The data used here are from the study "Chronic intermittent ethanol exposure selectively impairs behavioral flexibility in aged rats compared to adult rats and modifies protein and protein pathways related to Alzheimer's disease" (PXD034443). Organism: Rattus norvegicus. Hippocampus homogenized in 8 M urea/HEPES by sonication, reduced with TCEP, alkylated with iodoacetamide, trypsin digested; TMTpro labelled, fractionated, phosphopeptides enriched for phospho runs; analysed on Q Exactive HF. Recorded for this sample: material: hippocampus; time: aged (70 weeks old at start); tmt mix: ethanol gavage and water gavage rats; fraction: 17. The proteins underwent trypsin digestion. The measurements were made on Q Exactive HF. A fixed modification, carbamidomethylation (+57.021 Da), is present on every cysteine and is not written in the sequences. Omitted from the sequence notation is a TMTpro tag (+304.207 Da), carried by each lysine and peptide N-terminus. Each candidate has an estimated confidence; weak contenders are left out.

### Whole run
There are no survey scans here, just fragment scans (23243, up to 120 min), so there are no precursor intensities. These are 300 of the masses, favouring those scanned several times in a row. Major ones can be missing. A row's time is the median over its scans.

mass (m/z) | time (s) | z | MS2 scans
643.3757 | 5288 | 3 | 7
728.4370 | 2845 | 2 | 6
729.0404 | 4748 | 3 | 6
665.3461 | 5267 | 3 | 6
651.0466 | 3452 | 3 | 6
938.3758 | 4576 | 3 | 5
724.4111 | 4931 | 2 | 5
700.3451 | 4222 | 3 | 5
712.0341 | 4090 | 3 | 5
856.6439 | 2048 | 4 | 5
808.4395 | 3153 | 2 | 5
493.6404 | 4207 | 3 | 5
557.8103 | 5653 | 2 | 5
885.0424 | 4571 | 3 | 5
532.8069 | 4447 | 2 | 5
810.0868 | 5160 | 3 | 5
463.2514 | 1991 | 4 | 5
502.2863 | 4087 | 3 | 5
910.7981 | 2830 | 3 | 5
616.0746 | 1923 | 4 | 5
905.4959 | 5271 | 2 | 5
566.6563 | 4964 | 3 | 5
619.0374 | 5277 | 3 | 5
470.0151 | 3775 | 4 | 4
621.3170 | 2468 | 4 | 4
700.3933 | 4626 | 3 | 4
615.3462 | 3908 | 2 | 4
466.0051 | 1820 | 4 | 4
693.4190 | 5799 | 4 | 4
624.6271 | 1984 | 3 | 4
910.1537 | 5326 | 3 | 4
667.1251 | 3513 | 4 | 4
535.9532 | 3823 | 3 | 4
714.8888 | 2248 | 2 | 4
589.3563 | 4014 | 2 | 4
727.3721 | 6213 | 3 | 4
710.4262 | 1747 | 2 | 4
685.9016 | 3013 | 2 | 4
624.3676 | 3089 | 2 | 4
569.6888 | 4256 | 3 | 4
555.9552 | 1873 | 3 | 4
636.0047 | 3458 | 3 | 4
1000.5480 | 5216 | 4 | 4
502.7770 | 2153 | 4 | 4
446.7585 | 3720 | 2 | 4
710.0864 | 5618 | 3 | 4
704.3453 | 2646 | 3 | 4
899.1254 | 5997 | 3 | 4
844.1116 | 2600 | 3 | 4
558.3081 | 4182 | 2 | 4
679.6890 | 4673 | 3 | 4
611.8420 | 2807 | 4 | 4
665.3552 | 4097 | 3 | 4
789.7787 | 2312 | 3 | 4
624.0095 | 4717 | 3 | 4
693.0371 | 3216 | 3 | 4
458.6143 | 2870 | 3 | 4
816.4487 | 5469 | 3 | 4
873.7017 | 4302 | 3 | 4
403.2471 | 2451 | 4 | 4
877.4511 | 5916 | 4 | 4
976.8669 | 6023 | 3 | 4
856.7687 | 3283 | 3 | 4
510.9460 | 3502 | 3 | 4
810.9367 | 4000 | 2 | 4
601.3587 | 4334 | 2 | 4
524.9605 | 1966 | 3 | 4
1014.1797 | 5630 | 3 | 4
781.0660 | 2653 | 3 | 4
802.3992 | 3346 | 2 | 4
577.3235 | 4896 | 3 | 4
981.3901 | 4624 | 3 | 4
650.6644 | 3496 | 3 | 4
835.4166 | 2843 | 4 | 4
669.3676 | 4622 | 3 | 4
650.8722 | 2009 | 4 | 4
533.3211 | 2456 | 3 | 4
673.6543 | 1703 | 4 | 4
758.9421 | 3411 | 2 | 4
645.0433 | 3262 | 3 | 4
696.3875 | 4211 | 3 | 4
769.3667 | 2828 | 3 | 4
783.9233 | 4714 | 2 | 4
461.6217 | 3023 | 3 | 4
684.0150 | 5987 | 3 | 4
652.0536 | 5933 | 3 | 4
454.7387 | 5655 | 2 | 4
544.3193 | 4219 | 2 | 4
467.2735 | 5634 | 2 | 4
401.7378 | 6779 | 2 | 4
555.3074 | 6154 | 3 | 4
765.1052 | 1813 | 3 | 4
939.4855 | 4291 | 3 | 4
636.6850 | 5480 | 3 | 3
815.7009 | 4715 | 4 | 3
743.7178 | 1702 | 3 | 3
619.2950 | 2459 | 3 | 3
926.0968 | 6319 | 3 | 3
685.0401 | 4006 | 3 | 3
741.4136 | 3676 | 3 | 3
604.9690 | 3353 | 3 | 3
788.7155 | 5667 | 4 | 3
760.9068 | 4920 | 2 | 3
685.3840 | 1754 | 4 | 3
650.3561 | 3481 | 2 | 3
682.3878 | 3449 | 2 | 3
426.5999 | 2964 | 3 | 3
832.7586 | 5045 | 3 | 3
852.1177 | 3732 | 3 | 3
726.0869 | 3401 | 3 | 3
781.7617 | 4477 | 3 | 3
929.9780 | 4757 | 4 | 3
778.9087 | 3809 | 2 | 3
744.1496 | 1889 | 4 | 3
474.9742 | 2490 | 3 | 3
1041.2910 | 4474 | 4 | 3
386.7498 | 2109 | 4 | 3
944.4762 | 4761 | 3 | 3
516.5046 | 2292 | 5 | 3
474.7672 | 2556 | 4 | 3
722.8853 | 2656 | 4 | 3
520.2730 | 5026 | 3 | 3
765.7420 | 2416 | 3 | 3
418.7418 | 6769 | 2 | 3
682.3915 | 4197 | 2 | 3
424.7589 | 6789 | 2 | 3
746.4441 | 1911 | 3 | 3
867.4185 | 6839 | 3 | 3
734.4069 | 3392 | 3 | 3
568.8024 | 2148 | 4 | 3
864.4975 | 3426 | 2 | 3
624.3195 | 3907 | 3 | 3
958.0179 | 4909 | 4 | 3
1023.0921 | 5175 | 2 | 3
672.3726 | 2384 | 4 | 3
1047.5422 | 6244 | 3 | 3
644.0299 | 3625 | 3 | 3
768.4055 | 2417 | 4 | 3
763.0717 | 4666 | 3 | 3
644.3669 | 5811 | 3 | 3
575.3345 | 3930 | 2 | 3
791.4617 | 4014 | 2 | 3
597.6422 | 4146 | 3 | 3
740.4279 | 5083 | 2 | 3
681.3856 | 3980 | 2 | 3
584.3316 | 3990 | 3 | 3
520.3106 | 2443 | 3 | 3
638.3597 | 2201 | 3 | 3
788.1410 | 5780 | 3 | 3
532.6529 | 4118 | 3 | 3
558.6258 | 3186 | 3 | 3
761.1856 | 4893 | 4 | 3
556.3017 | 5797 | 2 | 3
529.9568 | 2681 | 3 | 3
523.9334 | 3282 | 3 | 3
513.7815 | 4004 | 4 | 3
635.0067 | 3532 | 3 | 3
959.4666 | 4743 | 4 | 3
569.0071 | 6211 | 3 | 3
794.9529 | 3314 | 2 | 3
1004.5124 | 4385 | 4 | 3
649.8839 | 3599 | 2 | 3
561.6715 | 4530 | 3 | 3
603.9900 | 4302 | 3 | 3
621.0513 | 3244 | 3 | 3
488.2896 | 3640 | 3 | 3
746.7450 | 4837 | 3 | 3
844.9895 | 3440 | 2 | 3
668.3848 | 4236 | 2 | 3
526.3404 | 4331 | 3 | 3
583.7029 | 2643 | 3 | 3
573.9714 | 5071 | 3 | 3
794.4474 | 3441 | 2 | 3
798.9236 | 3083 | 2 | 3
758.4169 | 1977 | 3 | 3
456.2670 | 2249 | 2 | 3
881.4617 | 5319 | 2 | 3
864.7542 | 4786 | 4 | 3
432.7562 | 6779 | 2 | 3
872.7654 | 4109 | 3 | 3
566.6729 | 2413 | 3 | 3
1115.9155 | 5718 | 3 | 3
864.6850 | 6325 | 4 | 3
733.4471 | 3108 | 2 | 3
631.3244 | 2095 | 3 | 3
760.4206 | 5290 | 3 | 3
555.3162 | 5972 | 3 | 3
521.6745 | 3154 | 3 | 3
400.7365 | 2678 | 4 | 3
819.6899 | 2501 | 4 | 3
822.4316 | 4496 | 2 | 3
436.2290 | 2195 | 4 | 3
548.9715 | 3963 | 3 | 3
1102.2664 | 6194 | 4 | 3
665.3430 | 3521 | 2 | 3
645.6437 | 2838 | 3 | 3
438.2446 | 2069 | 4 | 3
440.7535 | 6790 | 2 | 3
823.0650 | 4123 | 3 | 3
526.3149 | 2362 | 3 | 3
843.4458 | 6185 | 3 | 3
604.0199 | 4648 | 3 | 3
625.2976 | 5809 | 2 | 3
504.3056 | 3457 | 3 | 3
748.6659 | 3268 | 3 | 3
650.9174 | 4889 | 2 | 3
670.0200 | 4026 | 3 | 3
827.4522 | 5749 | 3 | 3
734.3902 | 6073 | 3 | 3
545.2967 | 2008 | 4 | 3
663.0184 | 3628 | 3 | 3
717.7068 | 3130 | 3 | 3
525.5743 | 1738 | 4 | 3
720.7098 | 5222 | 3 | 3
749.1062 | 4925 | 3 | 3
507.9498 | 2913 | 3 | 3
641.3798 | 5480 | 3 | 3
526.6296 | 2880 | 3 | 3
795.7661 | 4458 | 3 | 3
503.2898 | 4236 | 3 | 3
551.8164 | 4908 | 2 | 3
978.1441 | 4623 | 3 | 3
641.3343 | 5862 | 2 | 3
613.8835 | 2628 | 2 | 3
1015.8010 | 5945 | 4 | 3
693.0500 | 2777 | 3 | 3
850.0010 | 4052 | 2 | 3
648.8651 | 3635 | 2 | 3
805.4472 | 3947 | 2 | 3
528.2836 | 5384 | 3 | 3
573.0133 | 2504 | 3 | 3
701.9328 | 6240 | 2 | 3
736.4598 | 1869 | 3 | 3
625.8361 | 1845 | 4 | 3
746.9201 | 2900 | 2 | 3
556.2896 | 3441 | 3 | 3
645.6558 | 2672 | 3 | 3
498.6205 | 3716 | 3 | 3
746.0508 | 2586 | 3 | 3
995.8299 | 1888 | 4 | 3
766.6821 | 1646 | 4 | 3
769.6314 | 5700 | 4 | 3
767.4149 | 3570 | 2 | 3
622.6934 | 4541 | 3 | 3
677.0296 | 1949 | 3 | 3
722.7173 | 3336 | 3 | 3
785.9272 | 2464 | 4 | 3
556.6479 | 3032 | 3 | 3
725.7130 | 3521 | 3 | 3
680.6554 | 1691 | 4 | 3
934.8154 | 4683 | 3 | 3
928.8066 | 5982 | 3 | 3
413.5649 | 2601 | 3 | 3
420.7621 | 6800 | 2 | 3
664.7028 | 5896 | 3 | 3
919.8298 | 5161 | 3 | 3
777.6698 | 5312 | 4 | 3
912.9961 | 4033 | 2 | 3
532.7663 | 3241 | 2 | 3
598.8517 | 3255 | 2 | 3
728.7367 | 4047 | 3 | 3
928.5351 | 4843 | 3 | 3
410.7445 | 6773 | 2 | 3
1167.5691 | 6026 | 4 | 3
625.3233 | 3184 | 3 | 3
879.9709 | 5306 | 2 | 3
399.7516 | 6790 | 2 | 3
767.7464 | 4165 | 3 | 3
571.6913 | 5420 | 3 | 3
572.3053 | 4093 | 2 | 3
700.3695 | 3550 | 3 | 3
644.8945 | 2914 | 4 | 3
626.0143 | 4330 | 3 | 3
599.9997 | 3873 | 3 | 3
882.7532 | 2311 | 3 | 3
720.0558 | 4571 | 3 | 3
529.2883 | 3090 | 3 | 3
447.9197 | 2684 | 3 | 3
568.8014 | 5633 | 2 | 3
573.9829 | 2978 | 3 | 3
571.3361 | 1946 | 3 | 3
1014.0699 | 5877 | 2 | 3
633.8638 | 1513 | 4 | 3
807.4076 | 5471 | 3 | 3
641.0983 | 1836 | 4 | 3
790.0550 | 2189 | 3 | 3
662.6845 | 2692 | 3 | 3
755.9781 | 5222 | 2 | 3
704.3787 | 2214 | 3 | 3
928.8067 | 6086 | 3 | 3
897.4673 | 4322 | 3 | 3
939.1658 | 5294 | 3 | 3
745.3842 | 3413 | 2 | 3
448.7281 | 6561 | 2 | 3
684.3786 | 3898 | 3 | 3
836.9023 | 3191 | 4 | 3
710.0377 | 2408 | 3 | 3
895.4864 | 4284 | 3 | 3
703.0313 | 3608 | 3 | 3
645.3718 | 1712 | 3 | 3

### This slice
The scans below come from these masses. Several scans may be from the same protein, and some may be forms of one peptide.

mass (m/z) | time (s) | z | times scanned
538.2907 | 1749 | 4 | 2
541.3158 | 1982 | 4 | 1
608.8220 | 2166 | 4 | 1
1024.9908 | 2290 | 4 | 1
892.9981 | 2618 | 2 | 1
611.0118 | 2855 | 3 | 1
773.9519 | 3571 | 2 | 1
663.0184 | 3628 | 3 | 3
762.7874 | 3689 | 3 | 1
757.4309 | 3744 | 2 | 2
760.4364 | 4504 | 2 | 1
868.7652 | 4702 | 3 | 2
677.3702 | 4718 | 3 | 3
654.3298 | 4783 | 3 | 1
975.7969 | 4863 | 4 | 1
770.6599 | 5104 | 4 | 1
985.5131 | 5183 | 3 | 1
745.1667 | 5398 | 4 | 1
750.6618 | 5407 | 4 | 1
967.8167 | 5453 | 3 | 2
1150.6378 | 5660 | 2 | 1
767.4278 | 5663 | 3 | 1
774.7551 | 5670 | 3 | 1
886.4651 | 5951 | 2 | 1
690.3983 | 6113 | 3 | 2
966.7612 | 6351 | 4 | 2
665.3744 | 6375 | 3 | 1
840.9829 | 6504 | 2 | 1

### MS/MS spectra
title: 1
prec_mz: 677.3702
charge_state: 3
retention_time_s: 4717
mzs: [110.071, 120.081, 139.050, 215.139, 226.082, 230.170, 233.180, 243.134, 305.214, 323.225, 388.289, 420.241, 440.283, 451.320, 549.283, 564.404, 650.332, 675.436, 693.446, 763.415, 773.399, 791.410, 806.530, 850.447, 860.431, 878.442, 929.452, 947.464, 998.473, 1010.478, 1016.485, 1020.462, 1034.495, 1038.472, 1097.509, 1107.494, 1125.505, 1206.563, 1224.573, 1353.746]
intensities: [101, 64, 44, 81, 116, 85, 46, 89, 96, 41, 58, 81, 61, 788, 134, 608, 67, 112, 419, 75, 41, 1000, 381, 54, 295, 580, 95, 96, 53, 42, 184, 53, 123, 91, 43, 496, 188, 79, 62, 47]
Peak labels: 451.32 is y1; 564.40 is y2; 693.45 is y3; 806.53 is y4; 420.24 is b1; 549.28 is b2; 791.41 is b4; 878.44 is b5; 1038.47 is b6; 1125.51 is b7; 1224.57 is b8; 675.44 is y3-H2O; 773.40 is b4-H2O; 860.43 is b5-H2O; 1020.46 is b6-H2O; 1107.49 is b7-H2O; 1206.56 is b8-H2O; 650.33 is a3; 763.42 is a4; 850.45 is a5; 1010.48 is a6; 1097.51 is a7; 215.14 is internal EL-CO; 243.13 is internal EL; 305.21 is intact tag
Best candidate: DEELSCSVLELK
Confidence: confident, 99%

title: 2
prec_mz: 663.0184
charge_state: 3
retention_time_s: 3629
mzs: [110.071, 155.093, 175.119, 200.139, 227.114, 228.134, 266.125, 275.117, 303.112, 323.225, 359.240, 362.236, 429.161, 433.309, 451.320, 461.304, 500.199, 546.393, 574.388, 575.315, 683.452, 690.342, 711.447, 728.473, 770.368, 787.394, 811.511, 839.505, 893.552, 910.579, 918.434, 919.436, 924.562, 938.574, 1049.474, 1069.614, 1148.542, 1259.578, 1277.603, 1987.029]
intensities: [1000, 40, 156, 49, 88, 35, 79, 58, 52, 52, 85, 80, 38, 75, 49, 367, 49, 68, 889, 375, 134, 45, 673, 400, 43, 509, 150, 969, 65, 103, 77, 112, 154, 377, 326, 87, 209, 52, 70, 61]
Peak labels: 175.12 is y1; 359.24 is y3; 575.32 is y5; 690.34 is y6; 787.39 is y7; 918.43 is y8; 1049.47 is y9; 1148.54 is y10; 362.24 is b1; 461.30 is b2; 574.39 is b3; 711.45 is b4; 839.51 is b5; 938.57 is b6; 1069.61 is b7; 770.37 is y7-NH3; 1259.58 is y11-NH3; 433.31 is a2; 546.39 is a3; 683.45 is a4; 811.51 is a5; 910.58 is a6; 1987.03 is prec; 200.14 is internal QV-CO; 228.13 is internal QV; 266.13 is internal HQ; 429.16 is internal PDSE; 500.20 is internal PDSEA; 110.07 is imm(H)
Best candidate: GVLHQVMMPDSEALR
Confidence: confident, 99%

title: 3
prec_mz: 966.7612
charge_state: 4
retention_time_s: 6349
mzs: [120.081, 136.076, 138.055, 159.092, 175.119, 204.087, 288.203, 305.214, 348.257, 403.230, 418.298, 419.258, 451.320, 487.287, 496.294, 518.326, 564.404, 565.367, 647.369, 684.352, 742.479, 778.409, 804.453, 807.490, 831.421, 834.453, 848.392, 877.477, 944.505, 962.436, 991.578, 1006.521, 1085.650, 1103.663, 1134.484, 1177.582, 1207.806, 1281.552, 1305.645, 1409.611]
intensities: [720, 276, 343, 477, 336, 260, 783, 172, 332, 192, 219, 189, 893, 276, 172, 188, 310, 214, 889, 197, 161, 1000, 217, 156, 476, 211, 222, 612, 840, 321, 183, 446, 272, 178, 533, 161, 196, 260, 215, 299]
Peak labels: 451.32 is y1; 564.40 is y2; 807.49 is y4; 684.35 is b3; 831.42 is b4; 944.51 is b5; 120.08 is imm(F); 136.08 is imm(Y); 305.21 is intact tag
Best candidate: YSEFLPTMQSAQALVTQVDTLSNDIDQLK
Confidence: possible, 60%

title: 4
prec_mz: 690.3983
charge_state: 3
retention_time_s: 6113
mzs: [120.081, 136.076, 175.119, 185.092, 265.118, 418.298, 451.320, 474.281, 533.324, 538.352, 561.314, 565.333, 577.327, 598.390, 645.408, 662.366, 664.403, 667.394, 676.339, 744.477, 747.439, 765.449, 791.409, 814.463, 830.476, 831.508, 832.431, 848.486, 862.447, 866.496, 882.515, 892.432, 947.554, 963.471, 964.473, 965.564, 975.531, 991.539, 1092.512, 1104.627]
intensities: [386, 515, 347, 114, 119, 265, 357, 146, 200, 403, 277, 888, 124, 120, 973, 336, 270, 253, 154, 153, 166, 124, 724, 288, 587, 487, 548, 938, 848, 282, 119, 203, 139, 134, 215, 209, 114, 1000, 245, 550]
Peak labels: 175.12 is y1; 645.41 is y5; 744.48 is y6; 831.51 is y7; 991.54 is y8; 1104.63 is y9; 418.30 is b1; 565.33 is b2; 664.40 is b3; 765.45 is b4; 866.50 is b5; 965.56 is b6; 747.44 is b4-H2O; 848.49 is b5-H2O; 947.55 is b6-H2O; 120.08 is imm(F)
Best candidate: IM[Oxidation]VTTVICSVPLLFR
Confidence: confident, 99%
Another precursor seems to contribute: DLEEALEMGVDWSLR, 3+, precursor 689.68. Ions: 533.32 is b2; 561.31 is y4; 662.37 is b3; 676.34 is y5; 791.41 is b4; 832.43 is y7; 862.45 is b5; 963.47 is y8; 975.53 is b6; 1092.51 is y9

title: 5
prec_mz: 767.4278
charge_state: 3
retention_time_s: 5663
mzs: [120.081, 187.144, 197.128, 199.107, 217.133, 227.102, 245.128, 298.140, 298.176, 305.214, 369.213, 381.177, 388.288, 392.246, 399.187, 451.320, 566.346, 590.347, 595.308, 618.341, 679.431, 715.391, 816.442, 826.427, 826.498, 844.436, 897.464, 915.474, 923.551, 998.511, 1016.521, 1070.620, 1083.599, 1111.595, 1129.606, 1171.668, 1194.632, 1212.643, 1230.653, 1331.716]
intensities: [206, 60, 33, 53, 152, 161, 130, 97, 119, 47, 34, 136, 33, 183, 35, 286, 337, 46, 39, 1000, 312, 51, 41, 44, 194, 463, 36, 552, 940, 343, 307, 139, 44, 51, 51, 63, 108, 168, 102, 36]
Peak labels: 451.32 is y1; 566.35 is y2; 679.43 is y3; 826.50 is y4; 923.55 is y5; 1070.62 is y6; 1171.67 is y7; 392.25 is b1; 618.34 is b3; 715.39 is b4; 844.44 is b5; 915.47 is b6; 1016.52 is b7; 1129.61 is b8; 1230.65 is b9; 826.43 is b5-H2O; 897.46 is b6-H2O; 998.51 is b7-H2O; 1111.60 is b8-H2O; 1212.64 is b9-H2O; 590.35 is a3; 816.44 is a5; 199.11 is internal PE-CO; 217.13 is internal FP-CO; 227.10 is internal PE; 245.13 is internal FP; 298.14 is internal PEA; 399.19 is internal PEAT; 120.08 is imm(F); 305.21 is intact tag
Best candidate: SPEPEATLTFPFLDK
Confidence: confident, 99%

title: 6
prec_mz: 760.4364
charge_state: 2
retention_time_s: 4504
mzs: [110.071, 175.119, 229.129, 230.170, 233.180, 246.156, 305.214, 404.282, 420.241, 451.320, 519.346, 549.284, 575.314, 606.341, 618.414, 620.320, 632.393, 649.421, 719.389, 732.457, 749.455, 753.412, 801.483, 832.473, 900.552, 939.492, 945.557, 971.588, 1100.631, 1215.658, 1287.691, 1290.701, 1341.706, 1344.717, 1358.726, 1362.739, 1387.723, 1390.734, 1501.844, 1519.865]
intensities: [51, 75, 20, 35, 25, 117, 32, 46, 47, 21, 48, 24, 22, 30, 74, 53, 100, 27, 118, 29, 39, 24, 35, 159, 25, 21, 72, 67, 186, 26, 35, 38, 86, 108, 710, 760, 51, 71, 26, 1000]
Peak labels: 175.12 is y1; 246.16 is y2; 575.31 is y5; 801.48 is y7; 900.55 is y8; 971.59 is y9; 1100.63 is y10; 420.24 is b1; 549.28 is b2; 620.32 is b3; 719.39 is b4; 832.47 is b5; 945.56 is b6; 229.13 is y2-NH3; 1519.87 is prec; 305.21 is intact tag
Best candidate: DEAVLILSEAR
Confidence: confident, 99%

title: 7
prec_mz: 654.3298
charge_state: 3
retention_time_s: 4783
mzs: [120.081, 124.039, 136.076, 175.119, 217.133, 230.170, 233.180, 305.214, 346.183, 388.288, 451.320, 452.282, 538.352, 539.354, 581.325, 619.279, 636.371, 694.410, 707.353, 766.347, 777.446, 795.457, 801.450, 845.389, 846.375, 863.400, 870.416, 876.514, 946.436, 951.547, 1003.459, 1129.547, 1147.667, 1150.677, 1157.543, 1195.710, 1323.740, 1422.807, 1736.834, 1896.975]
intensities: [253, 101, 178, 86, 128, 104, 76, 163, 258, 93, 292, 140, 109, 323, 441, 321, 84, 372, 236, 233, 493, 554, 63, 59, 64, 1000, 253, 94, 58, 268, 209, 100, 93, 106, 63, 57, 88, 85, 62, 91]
Peak labels: 175.12 is y1; 346.18 is y3; 619.28 is y6; 766.35 is y7; 863.40 is y8; 452.28 is b1; 581.33 is b2; 694.41 is b3; 795.46 is b4; 951.55 is b6; 845.39 is y8-H2O; 846.38 is y8-NH3; 946.44 is y9-CH4SO; 1003.46 is y10-CH4SO; 777.45 is b4-H2O; 876.51 is b5-H2O; 120.08 is imm(F); 305.21 is intact tag
Best candidate: FEITVGM[Oxidation]PFGTN[Deamidated]GNR
Confidence: probable, 95%

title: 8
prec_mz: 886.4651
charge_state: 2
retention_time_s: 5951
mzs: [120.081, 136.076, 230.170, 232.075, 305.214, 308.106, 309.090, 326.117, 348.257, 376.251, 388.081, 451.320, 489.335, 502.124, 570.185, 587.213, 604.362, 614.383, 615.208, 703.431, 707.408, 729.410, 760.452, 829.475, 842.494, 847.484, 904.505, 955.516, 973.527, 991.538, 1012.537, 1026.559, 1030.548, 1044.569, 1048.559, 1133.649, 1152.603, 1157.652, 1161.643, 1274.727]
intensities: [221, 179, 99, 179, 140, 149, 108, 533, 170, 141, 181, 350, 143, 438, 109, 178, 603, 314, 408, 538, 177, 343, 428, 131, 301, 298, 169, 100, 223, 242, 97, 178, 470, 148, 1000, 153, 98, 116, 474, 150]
Peak labels: 326.12 is y2; 376.25 is b1; 489.34 is b2; 604.36 is b3; 703.43 is b4; 760.45 is b5; 847.48 is b6; 904.51 is b7; 991.54 is b8; 1048.56 is b9; 1161.64 is b10; 1274.73 is b11; 308.11 is y2-H2O; 829.48 is b6-H2O; 973.53 is b8-H2O; 1030.55 is b9-H2O; 348.26 is a1; 1133.65 is a10; 232.08 is internal AC; 120.08 is imm(F); 305.21 is intact tag
Best candidate: ALDVGSGSGILTACF
Confidence: confident, 99%

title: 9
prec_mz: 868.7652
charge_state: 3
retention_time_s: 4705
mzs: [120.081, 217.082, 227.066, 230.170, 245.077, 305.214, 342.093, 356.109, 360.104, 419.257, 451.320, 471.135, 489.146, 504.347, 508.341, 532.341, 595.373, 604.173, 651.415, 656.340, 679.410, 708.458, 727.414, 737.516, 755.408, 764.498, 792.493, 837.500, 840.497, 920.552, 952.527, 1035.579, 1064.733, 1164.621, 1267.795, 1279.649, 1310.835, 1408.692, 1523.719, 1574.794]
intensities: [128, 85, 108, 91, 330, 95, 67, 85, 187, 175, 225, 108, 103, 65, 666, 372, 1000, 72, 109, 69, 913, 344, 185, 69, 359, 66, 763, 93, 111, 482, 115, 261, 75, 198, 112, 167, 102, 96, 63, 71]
Peak labels: 451.32 is y1; 508.34 is y2; 595.37 is y3; 708.46 is y4; 837.50 is y5; 952.53 is y6; 419.26 is b1; 532.34 is b2; 679.41 is b3; 792.49 is b4; 920.55 is b5; 1035.58 is b6; 1164.62 is b7; 1279.65 is b8; 1408.69 is b9; 1523.72 is b10; 504.35 is a2; 651.42 is a3; 764.50 is a4; 217.08 is internal DE-CO; 227.07 is internal DE-H2O; 245.08 is internal DE; 342.09 is internal DED-H2O; 360.10 is internal DED; 489.15 is internal DEDE; 120.08 is imm(F); 305.21 is intact tag
Best candidate: NLFLQDEDEDEDELSGK
Confidence: confident, 99%

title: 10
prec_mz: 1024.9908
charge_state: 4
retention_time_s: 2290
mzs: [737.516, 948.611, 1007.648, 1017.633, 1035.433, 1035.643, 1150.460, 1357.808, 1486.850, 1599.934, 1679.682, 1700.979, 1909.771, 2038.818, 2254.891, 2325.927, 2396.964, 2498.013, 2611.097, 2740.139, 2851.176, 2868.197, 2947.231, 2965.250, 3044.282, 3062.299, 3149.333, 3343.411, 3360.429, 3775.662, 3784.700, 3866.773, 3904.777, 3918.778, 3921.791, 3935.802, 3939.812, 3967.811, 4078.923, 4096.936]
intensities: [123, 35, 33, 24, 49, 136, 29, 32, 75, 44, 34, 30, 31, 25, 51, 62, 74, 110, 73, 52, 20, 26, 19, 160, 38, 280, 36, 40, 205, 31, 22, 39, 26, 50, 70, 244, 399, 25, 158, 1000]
Peak labels: 1035.43 is y10; 1150.46 is y11; 1679.68 is y16; 1909.77 is y18; 2038.82 is y19; 2254.89 is y21; 2325.93 is y22; 2396.96 is y23; 2498.01 is y24; 2611.10 is y25; 2740.14 is y26; 2868.20 is y27; 2965.25 is y28; 3062.30 is y29; 3149.33 is y30; 3360.43 is y32; 737.52 is b1; 948.61 is b3; 1035.64 is b4; 1357.81 is b7; 1486.85 is b8; 1599.93 is b9; 1700.98 is b10; 2851.18 is y27-NH3; 2947.23 is y28-H2O; 3044.28 is y29-H2O; 3343.41 is y32-NH3; 1017.63 is b4-H2O; 1007.65 is a4; 4096.94 is prec
Best candidate: KPNSPPQELTAASEETESNGRDDENGEESSGAR
Confidence: confident, 99%

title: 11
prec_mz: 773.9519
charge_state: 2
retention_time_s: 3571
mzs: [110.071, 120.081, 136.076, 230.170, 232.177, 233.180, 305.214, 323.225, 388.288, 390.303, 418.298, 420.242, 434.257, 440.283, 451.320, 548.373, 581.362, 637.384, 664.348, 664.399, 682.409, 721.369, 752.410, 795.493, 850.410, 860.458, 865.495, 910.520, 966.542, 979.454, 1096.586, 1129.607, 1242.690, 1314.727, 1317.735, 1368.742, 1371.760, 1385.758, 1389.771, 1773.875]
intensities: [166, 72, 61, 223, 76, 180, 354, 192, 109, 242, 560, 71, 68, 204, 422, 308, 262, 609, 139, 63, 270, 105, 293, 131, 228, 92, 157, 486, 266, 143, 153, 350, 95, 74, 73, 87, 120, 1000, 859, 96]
Peak labels: 451.32 is y1; 637.38 is y3; 752.41 is y4; 865.50 is y5; 966.54 is y6; 1129.61 is y7; 418.30 is b1; 581.36 is b2; 682.41 is b3; 795.49 is b4; 910.52 is b5; 1096.59 is b7; 664.40 is b3-H2O; 390.30 is a1; 136.08 is imm(Y); 305.21 is intact tag
Best candidate: IYTIDGEK
Confidence: confident, 99%

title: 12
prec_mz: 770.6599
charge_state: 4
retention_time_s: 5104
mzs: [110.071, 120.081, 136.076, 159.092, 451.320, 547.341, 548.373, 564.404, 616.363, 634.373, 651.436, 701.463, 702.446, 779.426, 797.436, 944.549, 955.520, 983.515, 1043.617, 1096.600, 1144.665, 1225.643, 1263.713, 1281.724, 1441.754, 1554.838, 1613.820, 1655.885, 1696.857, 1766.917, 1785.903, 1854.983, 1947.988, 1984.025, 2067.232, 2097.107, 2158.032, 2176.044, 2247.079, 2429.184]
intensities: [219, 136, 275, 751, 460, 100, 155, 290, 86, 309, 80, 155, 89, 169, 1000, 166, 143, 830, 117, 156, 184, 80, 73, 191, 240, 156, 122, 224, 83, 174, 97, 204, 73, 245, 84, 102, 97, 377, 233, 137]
Peak labels: 451.32 is y1; 564.40 is y2; 701.46 is y3; 944.55 is y5; 1043.62 is y6; 1144.67 is y7; 1281.72 is y8; 1441.75 is y9; 1554.84 is y10; 1655.89 is y11; 1854.98 is y13; 1984.03 is y14; 2097.11 is y15; 547.34 is b2; 634.37 is b3; 797.44 is b4; 983.52 is b5; 1096.60 is b6; 1225.64 is b7; 1263.71 is y8-H2O; 1766.92 is y12-NH3; 616.36 is b3-H2O; 779.43 is b4-H2O; 955.52 is a5; 110.07 is imm(H); 136.08 is imm(Y); 159.09 is imm(W)
Best candidate: LESYWIEAQTLCHTVNEHLK
Confidence: confident, 99%

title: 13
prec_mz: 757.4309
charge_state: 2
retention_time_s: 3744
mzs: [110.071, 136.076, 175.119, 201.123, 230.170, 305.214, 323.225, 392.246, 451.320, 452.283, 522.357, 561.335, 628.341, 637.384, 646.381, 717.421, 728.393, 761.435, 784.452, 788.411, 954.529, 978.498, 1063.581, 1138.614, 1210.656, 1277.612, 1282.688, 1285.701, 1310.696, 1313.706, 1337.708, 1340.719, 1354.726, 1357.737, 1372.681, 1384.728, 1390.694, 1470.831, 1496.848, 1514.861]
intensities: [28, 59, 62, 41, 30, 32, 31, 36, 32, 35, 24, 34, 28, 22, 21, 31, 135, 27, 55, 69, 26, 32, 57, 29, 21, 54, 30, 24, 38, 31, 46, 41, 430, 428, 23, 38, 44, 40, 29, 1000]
Peak labels: 175.12 is y1; 561.34 is y5; 452.28 is b1; 305.21 is intact tag
Best candidate: FTATVETTIAR
Confidence: probable, 90%

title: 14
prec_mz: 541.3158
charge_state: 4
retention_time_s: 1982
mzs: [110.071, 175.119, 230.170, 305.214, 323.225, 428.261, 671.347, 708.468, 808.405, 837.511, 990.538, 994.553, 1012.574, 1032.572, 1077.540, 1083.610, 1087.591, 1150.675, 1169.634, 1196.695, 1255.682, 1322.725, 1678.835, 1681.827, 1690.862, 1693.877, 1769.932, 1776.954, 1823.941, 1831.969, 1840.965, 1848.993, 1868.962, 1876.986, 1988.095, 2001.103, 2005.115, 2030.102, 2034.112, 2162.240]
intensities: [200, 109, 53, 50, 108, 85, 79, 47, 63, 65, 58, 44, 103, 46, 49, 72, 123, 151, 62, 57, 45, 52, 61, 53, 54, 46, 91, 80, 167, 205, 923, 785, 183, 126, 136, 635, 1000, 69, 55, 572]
Peak labels: 175.12 is y1; 708.47 is y3; 837.51 is y4; 1150.68 is y7; 1012.57 is b3; 1083.61 is b4; 1196.70 is b5; 2162.24 is prec; 305.21 is intact tag
Best candidate: CKDALEETKR
Confidence: probable, 90%

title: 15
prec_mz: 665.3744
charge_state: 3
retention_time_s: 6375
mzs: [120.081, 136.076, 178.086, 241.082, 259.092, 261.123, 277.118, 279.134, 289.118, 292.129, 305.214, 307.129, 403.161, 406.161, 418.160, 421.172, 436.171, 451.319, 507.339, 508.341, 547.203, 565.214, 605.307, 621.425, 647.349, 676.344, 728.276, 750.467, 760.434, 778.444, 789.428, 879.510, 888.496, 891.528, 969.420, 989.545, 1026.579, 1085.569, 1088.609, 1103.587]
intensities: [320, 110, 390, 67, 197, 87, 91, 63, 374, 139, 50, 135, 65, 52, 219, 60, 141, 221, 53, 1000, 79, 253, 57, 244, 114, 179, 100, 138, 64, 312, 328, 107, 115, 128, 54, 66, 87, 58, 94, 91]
Peak labels: 605.31 is y5; 676.34 is y6; 789.43 is y7; 888.50 is y8; 989.55 is y9; 1103.59 is y10; 778.44 is b5; 891.53 is b6; 1085.57 is y10-H2O; 647.35 is b4-H2O; 760.43 is b5-H2O; 1088.61 is b8-H2O; 305.21 is intact tag
Best candidate: AMGTLLNTVIAEMIGR
Confidence: probable, 90%

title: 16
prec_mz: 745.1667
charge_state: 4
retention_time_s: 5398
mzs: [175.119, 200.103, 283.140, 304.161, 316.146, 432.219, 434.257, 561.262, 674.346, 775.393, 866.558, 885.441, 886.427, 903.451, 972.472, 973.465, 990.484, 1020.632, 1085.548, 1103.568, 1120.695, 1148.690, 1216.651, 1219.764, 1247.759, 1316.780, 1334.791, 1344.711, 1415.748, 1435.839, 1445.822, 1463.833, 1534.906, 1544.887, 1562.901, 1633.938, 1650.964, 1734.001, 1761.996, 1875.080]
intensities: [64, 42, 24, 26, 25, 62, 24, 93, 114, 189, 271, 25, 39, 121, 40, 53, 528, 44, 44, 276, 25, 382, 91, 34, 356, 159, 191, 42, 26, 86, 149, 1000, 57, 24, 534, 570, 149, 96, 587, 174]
Peak labels: 175.12 is y1; 304.16 is y2; 432.22 is y3; 561.26 is y4; 674.35 is y5; 775.39 is y6; 903.45 is y7; 990.48 is y8; 1103.57 is y9; 1216.65 is y10; 1344.71 is y11; 1415.75 is y12; 434.26 is b1; 866.56 is b2; 1020.63 is b4; 1148.69 is b5; 1247.76 is b6; 1334.79 is b7; 1463.83 is b8; 1562.90 is b9; 1633.94 is b10; 1762.00 is b11; 1875.08 is b12; 885.44 is y7-H2O; 886.43 is y7-NH3; 972.47 is y8-H2O; 973.47 is y8-NH3; 1085.55 is y9-H2O; 1316.78 is b7-H2O; 1445.82 is b8-H2O; 1544.89 is b9-H2O; 1120.70 is a5; 1219.76 is a6; 1435.84 is a8; 1534.91 is a9; 1734.00 is a11; 200.10 is internal AQ; 283.14 is internal PGQ
Best candidate: EKPGQVSEVAQLISQTLEQER
Confidence: confident, 99%

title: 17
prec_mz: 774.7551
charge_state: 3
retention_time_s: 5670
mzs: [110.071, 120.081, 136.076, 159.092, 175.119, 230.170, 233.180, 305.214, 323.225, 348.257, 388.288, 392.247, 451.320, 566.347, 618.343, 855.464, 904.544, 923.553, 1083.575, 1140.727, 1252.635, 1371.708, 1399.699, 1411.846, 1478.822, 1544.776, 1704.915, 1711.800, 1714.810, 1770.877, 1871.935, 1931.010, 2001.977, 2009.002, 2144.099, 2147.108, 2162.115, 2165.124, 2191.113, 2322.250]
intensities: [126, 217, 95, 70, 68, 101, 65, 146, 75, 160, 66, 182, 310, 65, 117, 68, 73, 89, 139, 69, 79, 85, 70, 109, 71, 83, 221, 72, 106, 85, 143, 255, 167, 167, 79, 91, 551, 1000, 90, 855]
Peak labels: none
Best candidate: no confident match

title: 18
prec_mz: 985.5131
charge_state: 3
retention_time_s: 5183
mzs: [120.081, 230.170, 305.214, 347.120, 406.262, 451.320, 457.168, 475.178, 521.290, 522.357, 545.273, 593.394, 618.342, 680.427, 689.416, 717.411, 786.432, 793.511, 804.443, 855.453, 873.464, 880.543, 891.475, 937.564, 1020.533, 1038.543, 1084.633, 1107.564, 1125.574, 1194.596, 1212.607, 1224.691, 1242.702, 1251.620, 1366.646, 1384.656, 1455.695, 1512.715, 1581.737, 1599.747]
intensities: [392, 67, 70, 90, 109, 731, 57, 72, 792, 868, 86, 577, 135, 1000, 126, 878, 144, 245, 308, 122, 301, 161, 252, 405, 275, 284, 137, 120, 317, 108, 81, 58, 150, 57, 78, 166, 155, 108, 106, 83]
Peak labels: 451.32 is y1; 522.36 is y2; 593.39 is y3; 680.43 is y4; 793.51 is y5; 880.54 is y6; 937.56 is y7; 1084.63 is y8; 1242.70 is y10; 406.26 is b1; 521.29 is b2; 618.34 is b3; 717.41 is b4; 804.44 is b5; 891.48 is b6; 1038.54 is b7; 1125.57 is b8; 1212.61 is b9; 1384.66 is b11; 1455.70 is b12; 1512.72 is b13; 1599.75 is b14; 1224.69 is y10-H2O; 786.43 is b5-H2O; 873.46 is b6-H2O; 1020.53 is b7-H2O; 1107.56 is b8-H2O; 1194.60 is b9-H2O; 1251.62 is b10-H2O; 1366.65 is b11-H2O; 1581.74 is b14-H2O; 689.42 is a4; 347.12 is internal SSGD; 120.08 is imm(F); 305.21 is intact tag
Best candidate: TDPVSSFSSGDAGSLGTFGSLSAAK
Confidence: likely, 75%

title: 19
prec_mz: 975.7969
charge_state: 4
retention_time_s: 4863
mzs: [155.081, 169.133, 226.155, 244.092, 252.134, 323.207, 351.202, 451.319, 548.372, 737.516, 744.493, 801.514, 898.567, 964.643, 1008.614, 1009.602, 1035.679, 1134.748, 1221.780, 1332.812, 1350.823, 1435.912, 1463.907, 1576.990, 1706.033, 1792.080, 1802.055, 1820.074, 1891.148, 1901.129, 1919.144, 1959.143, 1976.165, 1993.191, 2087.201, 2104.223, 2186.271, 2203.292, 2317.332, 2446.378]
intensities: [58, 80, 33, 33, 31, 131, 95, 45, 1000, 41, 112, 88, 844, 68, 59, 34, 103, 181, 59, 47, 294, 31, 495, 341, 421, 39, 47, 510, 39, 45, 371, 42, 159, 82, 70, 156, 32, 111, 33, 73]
Peak labels: 451.32 is y1; 548.37 is y2; 744.49 is y4; 801.51 is y5; 898.57 is y6; 737.52 is b1; 964.64 is b3; 1035.68 is b4; 1134.75 is b5; 1221.78 is b6; 1350.82 is b7; 1463.91 is b8; 1576.99 is b9; 1706.03 is b10; 1820.07 is b11; 1919.14 is b12; 1976.17 is b13; 2104.22 is b14; 2203.29 is b15; 2317.33 is b16; 2446.38 is b17; 1009.60 is y7-NH3; 1332.81 is b7-H2O; 1802.06 is b11-H2O; 1901.13 is b12-H2O; 1959.14 is b13-NH3; 2087.20 is b14-NH3; 2186.27 is b15-NH3; 1435.91 is a8; 1792.08 is a11; 1891.15 is a12; 155.08 is internal PG; 244.09 is internal EN; 252.13 is internal PGP; 351.20 is internal PGPV
Best candidate: KQVAVSELLENVGQVNEQDGGAQPGPVPK
Confidence: confident, 99%

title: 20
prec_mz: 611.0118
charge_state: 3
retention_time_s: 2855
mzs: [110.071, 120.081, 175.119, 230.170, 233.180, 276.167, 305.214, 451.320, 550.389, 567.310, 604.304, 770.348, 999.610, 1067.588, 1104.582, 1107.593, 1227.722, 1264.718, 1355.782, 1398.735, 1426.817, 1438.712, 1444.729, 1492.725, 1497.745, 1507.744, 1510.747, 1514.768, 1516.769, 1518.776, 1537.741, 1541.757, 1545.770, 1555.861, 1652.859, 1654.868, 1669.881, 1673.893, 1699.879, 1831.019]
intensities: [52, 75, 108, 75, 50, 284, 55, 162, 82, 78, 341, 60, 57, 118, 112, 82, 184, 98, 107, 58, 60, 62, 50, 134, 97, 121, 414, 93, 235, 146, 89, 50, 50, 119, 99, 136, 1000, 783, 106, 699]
Peak labels: 175.12 is y1; 276.17 is y2; 604.30 is y5; 1264.72 is y8; 567.31 is b2; 999.61 is b3; 1227.72 is b5; 1355.78 is b6; 1426.82 is b7; 1555.86 is b8; 1831.02 is prec; 120.08 is imm(F); 305.21 is intact tag
Best candidate: FDKLDQAETR
Confidence: confident, 99%

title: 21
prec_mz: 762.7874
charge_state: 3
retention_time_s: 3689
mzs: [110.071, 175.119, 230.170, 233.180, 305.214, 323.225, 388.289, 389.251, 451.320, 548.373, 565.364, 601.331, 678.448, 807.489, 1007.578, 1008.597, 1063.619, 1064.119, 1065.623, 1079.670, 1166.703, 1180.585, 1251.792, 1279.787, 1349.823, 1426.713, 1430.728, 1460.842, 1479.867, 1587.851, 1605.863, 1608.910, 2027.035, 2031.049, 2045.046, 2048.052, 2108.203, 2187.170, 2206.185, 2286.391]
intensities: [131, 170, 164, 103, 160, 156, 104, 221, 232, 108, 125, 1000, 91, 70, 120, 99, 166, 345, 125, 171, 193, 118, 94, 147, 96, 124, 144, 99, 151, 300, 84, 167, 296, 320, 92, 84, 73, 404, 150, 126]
Peak labels: 451.32 is y1; 565.36 is y2; 678.45 is y3; 807.49 is y4; 1007.58 is y6; 1079.67 is b4; 1166.70 is b5; 1279.79 is b6; 1479.87 is b8; 1608.91 is b9; 1251.79 is a6; 305.21 is intact tag
Best candidate: KLNDSIAEELNK
Confidence: confident, 99%

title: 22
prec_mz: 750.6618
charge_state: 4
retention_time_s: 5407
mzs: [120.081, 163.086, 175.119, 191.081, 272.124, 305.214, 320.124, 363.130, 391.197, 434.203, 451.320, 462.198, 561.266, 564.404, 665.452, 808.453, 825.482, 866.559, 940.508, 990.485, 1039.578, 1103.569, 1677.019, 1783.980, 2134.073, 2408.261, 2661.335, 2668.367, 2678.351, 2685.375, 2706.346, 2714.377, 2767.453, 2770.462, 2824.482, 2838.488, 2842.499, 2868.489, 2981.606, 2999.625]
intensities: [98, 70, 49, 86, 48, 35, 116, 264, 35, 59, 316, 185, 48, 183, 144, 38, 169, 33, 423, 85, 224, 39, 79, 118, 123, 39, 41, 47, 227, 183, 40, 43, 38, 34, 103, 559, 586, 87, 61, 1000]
Peak labels: 175.12 is y1; 561.27 is y4; 990.49 is y8; 1103.57 is y9; 2134.07 is y19; 866.56 is b2; 1783.98 is b11; 2999.63 is prec; 305.21 is intact tag
Best candidate: EKPGQVSEVAQLISQTLEQER and a sodium ion in place of a proton (+21.982 Da), position not fixed by the fragments
Confidence: possible, 40%

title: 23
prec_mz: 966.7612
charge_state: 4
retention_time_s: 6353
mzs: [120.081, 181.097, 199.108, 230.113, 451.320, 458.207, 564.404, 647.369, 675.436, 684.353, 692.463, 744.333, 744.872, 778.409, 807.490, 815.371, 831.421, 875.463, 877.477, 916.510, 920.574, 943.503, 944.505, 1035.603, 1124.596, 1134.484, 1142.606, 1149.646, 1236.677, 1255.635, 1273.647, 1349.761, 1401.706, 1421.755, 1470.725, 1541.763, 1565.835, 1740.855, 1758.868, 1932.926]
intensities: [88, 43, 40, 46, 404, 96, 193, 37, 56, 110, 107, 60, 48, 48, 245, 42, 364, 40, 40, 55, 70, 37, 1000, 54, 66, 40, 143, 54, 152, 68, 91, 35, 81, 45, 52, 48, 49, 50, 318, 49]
Peak labels: 451.32 is y1; 564.40 is y2; 692.46 is y3; 807.49 is y4; 920.57 is y5; 1035.60 is y6; 1149.65 is y7; 1236.68 is y8; 1349.76 is y9; 1565.84 is y11; 684.35 is b3; 831.42 is b4; 944.51 is b5; 1142.61 is b7; 1273.65 is b8; 1401.71 is b9; 1758.87 is b13; 675.44 is y3-NH3; 1124.60 is b7-H2O; 1255.64 is b8-H2O; 1470.73 is b10-H2O; 1541.76 is b11-H2O; 1740.86 is b13-H2O; 916.51 is a5; 181.10 is internal PT-H2O; 199.11 is internal PT; 230.11 is internal TQ; 458.21 is internal PTMQ; 120.08 is imm(F)
Best candidate: YSEFLPTMQSAQALVTQVDTLSNDIDQLK
Confidence: confident, 99%

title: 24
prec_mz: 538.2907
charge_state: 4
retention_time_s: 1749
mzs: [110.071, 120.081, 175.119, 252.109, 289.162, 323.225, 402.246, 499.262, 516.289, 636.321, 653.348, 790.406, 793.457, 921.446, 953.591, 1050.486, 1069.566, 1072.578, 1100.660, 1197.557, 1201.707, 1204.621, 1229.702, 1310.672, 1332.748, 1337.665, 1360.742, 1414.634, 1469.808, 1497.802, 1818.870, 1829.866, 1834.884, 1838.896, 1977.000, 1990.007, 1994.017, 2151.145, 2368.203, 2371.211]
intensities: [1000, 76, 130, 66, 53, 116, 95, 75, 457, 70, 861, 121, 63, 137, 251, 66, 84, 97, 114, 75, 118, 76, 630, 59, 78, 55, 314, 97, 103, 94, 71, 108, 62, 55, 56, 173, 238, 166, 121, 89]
Peak labels: 175.12 is y1; 289.16 is y2; 402.25 is y3; 516.29 is y4; 653.35 is y5; 790.41 is y6; 921.45 is y7; 1050.49 is y8; 1197.56 is y9; 953.59 is b3; 1100.66 is b4; 1229.70 is b5; 1360.74 is b6; 1497.80 is b7; 499.26 is y4-NH3; 636.32 is y5-NH3; 1201.71 is a5; 1332.75 is a6; 1469.81 is a7; 252.11 is internal HN; 110.07 is imm(H); 120.08 is imm(F)
Best candidate: KTDFEMHHNINR
Confidence: confident, 99%

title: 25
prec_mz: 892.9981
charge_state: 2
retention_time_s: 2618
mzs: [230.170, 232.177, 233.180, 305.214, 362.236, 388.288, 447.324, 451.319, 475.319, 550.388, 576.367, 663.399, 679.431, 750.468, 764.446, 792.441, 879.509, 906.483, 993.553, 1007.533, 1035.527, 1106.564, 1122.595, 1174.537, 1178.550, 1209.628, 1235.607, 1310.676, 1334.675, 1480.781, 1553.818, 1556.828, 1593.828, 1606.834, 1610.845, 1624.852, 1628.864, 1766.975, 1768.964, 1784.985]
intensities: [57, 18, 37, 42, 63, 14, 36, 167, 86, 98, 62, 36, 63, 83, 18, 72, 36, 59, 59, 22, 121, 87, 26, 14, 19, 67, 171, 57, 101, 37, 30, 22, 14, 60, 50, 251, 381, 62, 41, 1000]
Peak labels: 451.32 is y1; 550.39 is y2; 679.43 is y3; 750.47 is y4; 879.51 is y5; 993.55 is y6; 1122.60 is y7; 1209.63 is y8; 1310.68 is y9; 362.24 is b1; 475.32 is b2; 576.37 is b3; 663.40 is b4; 792.44 is b5; 906.48 is b6; 1035.53 is b7; 1106.56 is b8; 1235.61 is b9; 1334.68 is b10; 447.32 is a2; 764.45 is a5; 1007.53 is a7; 1784.99 is prec; 305.21 is intact tag
Best candidate: GITSENEAEVK
Confidence: confident, 99%

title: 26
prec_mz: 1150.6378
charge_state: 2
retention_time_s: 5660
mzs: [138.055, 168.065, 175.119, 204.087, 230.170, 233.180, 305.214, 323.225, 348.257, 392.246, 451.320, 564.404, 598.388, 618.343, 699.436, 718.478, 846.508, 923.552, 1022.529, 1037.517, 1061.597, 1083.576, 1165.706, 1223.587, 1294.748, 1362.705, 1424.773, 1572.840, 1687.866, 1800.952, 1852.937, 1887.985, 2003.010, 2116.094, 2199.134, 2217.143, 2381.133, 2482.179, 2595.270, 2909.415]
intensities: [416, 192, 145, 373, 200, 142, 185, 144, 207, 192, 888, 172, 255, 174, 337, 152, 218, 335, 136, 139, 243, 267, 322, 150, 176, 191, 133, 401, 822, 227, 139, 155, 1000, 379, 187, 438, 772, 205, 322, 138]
The same neutral mass as scan 5, at another charge and at about the same time. The peaks in common include scan 5's b1, b3, y1 and y5.
Peak labels: 451.32 is y1; 923.55 is y5; 392.25 is b1; 618.34 is b3; 305.21 is intact tag
Best candidate: SPEPEATLTFPFLDK
Confidence: probable, 90%

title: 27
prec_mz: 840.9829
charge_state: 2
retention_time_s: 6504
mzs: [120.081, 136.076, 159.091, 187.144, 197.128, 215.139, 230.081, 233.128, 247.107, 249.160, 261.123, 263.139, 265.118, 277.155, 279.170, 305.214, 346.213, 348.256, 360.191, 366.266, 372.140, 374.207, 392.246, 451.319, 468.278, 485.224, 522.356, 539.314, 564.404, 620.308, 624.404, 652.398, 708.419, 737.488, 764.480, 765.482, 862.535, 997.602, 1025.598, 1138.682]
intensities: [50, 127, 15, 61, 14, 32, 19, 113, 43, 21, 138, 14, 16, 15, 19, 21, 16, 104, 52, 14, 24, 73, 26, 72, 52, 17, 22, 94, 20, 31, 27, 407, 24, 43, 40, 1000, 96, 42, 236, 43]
Peak labels: 279.17 is y2; 468.28 is b1; 539.31 is b2; 652.40 is b3; 765.48 is b4; 862.54 is b5; 1025.60 is b6; 1138.68 is b7; 624.40 is a3; 737.49 is a4; 997.60 is a6; 187.14 is internal TL-CO; 197.13 is internal TL-H2O; 215.14 is internal TL; 233.13 is internal PY-CO; 247.11 is internal YT-H2O; 249.16 is internal YL-CO; 261.12 is internal PY; 265.12 is internal YT; 277.16 is internal YL; 374.21 is internal LPY; 120.08 is imm(F); 136.08 is imm(Y); 305.21 is intact tag
Best candidate: YALLPYLYTLF
Confidence: confident, 99%

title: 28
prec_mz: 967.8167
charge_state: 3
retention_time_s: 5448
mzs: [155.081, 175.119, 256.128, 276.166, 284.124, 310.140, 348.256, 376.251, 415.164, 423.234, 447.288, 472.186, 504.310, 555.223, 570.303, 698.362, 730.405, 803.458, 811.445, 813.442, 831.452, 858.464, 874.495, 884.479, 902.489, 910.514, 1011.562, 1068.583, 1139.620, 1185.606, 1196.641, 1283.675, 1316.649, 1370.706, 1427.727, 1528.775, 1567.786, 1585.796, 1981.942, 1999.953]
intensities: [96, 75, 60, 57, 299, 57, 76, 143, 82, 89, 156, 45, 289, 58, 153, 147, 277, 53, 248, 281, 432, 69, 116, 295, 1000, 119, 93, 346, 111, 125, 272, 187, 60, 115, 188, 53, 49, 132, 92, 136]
Peak labels: 175.12 is y1; 276.17 is y2; 423.23 is y3; 570.30 is y4; 698.36 is y5; 811.45 is y6; 910.51 is y7; 1011.56 is y8; 1068.58 is y9; 1139.62 is y10; 1196.64 is y11; 1283.68 is y12; 1370.71 is y13; 1427.73 is y14; 1528.78 is y15; 1585.80 is y16; 1999.95 is y20; 376.25 is b1; 447.29 is b2; 504.31 is b3; 730.41 is b5; 831.45 is b6; 902.49 is b7; 1185.61 is b10; 1316.65 is b11; 1567.79 is y16-H2O; 1981.94 is y20-H2O; 813.44 is b6-H2O; 884.48 is b7-H2O; 348.26 is a1; 803.46 is a6; 874.50 is a7; 155.08 is internal GP; 284.12 is internal GPE; 415.16 is internal PGEM; 472.19 is internal PGEMG
Best candidate: AAGPETAPGEMGTGSSGAGTVLQFFTR
Confidence: confident, 99%

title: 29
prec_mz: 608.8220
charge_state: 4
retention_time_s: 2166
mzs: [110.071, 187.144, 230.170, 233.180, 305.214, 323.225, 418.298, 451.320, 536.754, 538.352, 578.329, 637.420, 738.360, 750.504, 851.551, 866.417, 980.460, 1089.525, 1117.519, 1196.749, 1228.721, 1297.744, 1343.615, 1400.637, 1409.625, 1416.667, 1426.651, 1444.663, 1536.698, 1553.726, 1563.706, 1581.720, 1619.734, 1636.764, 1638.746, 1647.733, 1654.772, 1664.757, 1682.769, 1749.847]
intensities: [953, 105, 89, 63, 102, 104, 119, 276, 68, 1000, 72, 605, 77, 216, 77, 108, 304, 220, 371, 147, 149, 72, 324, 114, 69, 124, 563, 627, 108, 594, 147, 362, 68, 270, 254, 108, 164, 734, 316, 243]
Peak labels: 451.32 is y1; 538.35 is y2; 637.42 is y3; 750.50 is y4; 851.55 is y5; 418.30 is b1; 578.33 is b2; 738.36 is b3; 866.42 is b4; 980.46 is b5; 1117.52 is b6; 1343.62 is b8; 1444.66 is b9; 1581.72 is b10; 1682.77 is b11; 1297.74 is y9-H2O; 1426.65 is b9-H2O; 1563.71 is b10-H2O; 1664.76 is b11-H2O; 1089.53 is a6; 1416.67 is a9; 1553.73 is a10; 1654.77 is a11; 110.07 is imm(H); 305.21 is intact tag
Best candidate: LCCQNHPETHTLVSK
Confidence: confident, 99%

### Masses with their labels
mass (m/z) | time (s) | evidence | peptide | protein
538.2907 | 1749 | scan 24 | KTDFEMHHNINR | Dock10
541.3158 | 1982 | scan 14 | CKDALEETKR | Dock10
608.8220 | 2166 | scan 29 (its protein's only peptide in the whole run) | LCCQNHPETHTLVSK | Znfx1 (rests on one peptide)
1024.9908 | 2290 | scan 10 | KPNSPPQELTAASEETESNGRDDENGEESSGAR | Limch1
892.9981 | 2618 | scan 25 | GITSENEAEVK | Wfs1
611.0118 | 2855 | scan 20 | FDKLDQAETR | Dock10
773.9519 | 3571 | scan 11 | IYTIDGEK | Grin2a
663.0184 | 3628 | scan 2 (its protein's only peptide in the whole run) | GVLHQVMMPDSEALR | Dnajc11 (rests on one peptide)
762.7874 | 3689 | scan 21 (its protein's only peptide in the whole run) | KLNDSIAEELNK | Polr3h (rests on one peptide)
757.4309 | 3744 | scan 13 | FTATVETTIAR | Limch1
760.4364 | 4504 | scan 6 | DEAVLILSEAR | Grin2a
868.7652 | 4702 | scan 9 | NLFLQDEDEDEDELSGK | Wfs1
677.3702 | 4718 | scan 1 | DEELSCSVLELK | Serpina3l (or a close relative)
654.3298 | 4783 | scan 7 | FEITVGM[Oxidation]PFGTN[Deamidated]GNR | Wfs1
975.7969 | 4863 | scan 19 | KQVAVSELLENVGQVNEQDGGAQPGPVPK | Wfs1
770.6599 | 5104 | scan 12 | LESYWIEAQTLCHTVNEHLK | Ppp1r9a
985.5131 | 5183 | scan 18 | TDPVSSFSSGDAGSLGTFGSLSAAK (uncertain) | -
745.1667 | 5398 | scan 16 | EKPGQVSEVAQLISQTLEQER | Ppp1r9a
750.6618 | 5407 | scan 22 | EKPGQVSEVAQLISQTLEQER with a sodium ion in place of a proton (+21.982 Da) (unlocalised) (only a guess) | Ppp1r9a, if the peptide is right
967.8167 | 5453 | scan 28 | AAGPETAPGEMGTGSSGAGTVLQFFTR | Cbarp
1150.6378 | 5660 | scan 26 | SPEPEATLTFPFLDK | Limch1
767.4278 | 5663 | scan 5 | SPEPEATLTFPFLDK | Limch1
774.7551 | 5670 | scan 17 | not assigned | -
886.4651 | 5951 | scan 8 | ALDVGSGSGILTACF | Pcmt1
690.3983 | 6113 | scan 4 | IM[Oxidation]VTTVICSVPLLFR | Wfs1
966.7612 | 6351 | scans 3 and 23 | YSEFLPTMQSAQALVTQVDTLSNDIDQLK | Zw10
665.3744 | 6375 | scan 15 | AMGTLLNTVIAEMIGR | Zw10
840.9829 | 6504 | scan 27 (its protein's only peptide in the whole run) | YALLPYLYTLF | Gaa (rests on one peptide)

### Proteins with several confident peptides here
- Scans 4, 7, 9, 19 and 25: 5 peptides of Wolframin ER transmembrane glycoprotein (Wfs1, E9PT53). These scans cover residues 208-218, 247-275, 316-332, 652-666 and 830-844 of its 943 residues.
- Scans 5, 10, 13 and 26: 3 peptides of LIM and calponin homology domains 1 (Limch1, A0A8I5XVC5). These scans cover residues 949-959, 1070-1102 and 1170-1184 of its 1561 residues.
- Scans 6 and 11: 2 peptides of Glutamate receptor ionotropic, NMDA 2A (Grin2a, Q00959). These scans cover residues 234-244 and 1117-1124 of its 1464 residues.
- Scans 12 and 16: 2 peptides of Neurabin-1 (Ppp1r9a, O35867). These scans cover residues 592-612 and 733-752 of its 1095 residues. Scan 22 may belong here too.
- Scans 14, 20 and 24: 3 peptides of Dedicator of cytokinesis 10 (Dock10, A0ABK0KZN9). These scans cover residues 1055-1064, 1339-1348 and 1980-1991 of its 2209 residues.
- Scans 15 and 23: 2 peptides of Centromere/kinetochore protein zw10 homolog (Zw10, Q4V8C2). These scans cover residues 46-74 and 650-665 of its 777 residues. Scan 3 may belong here too.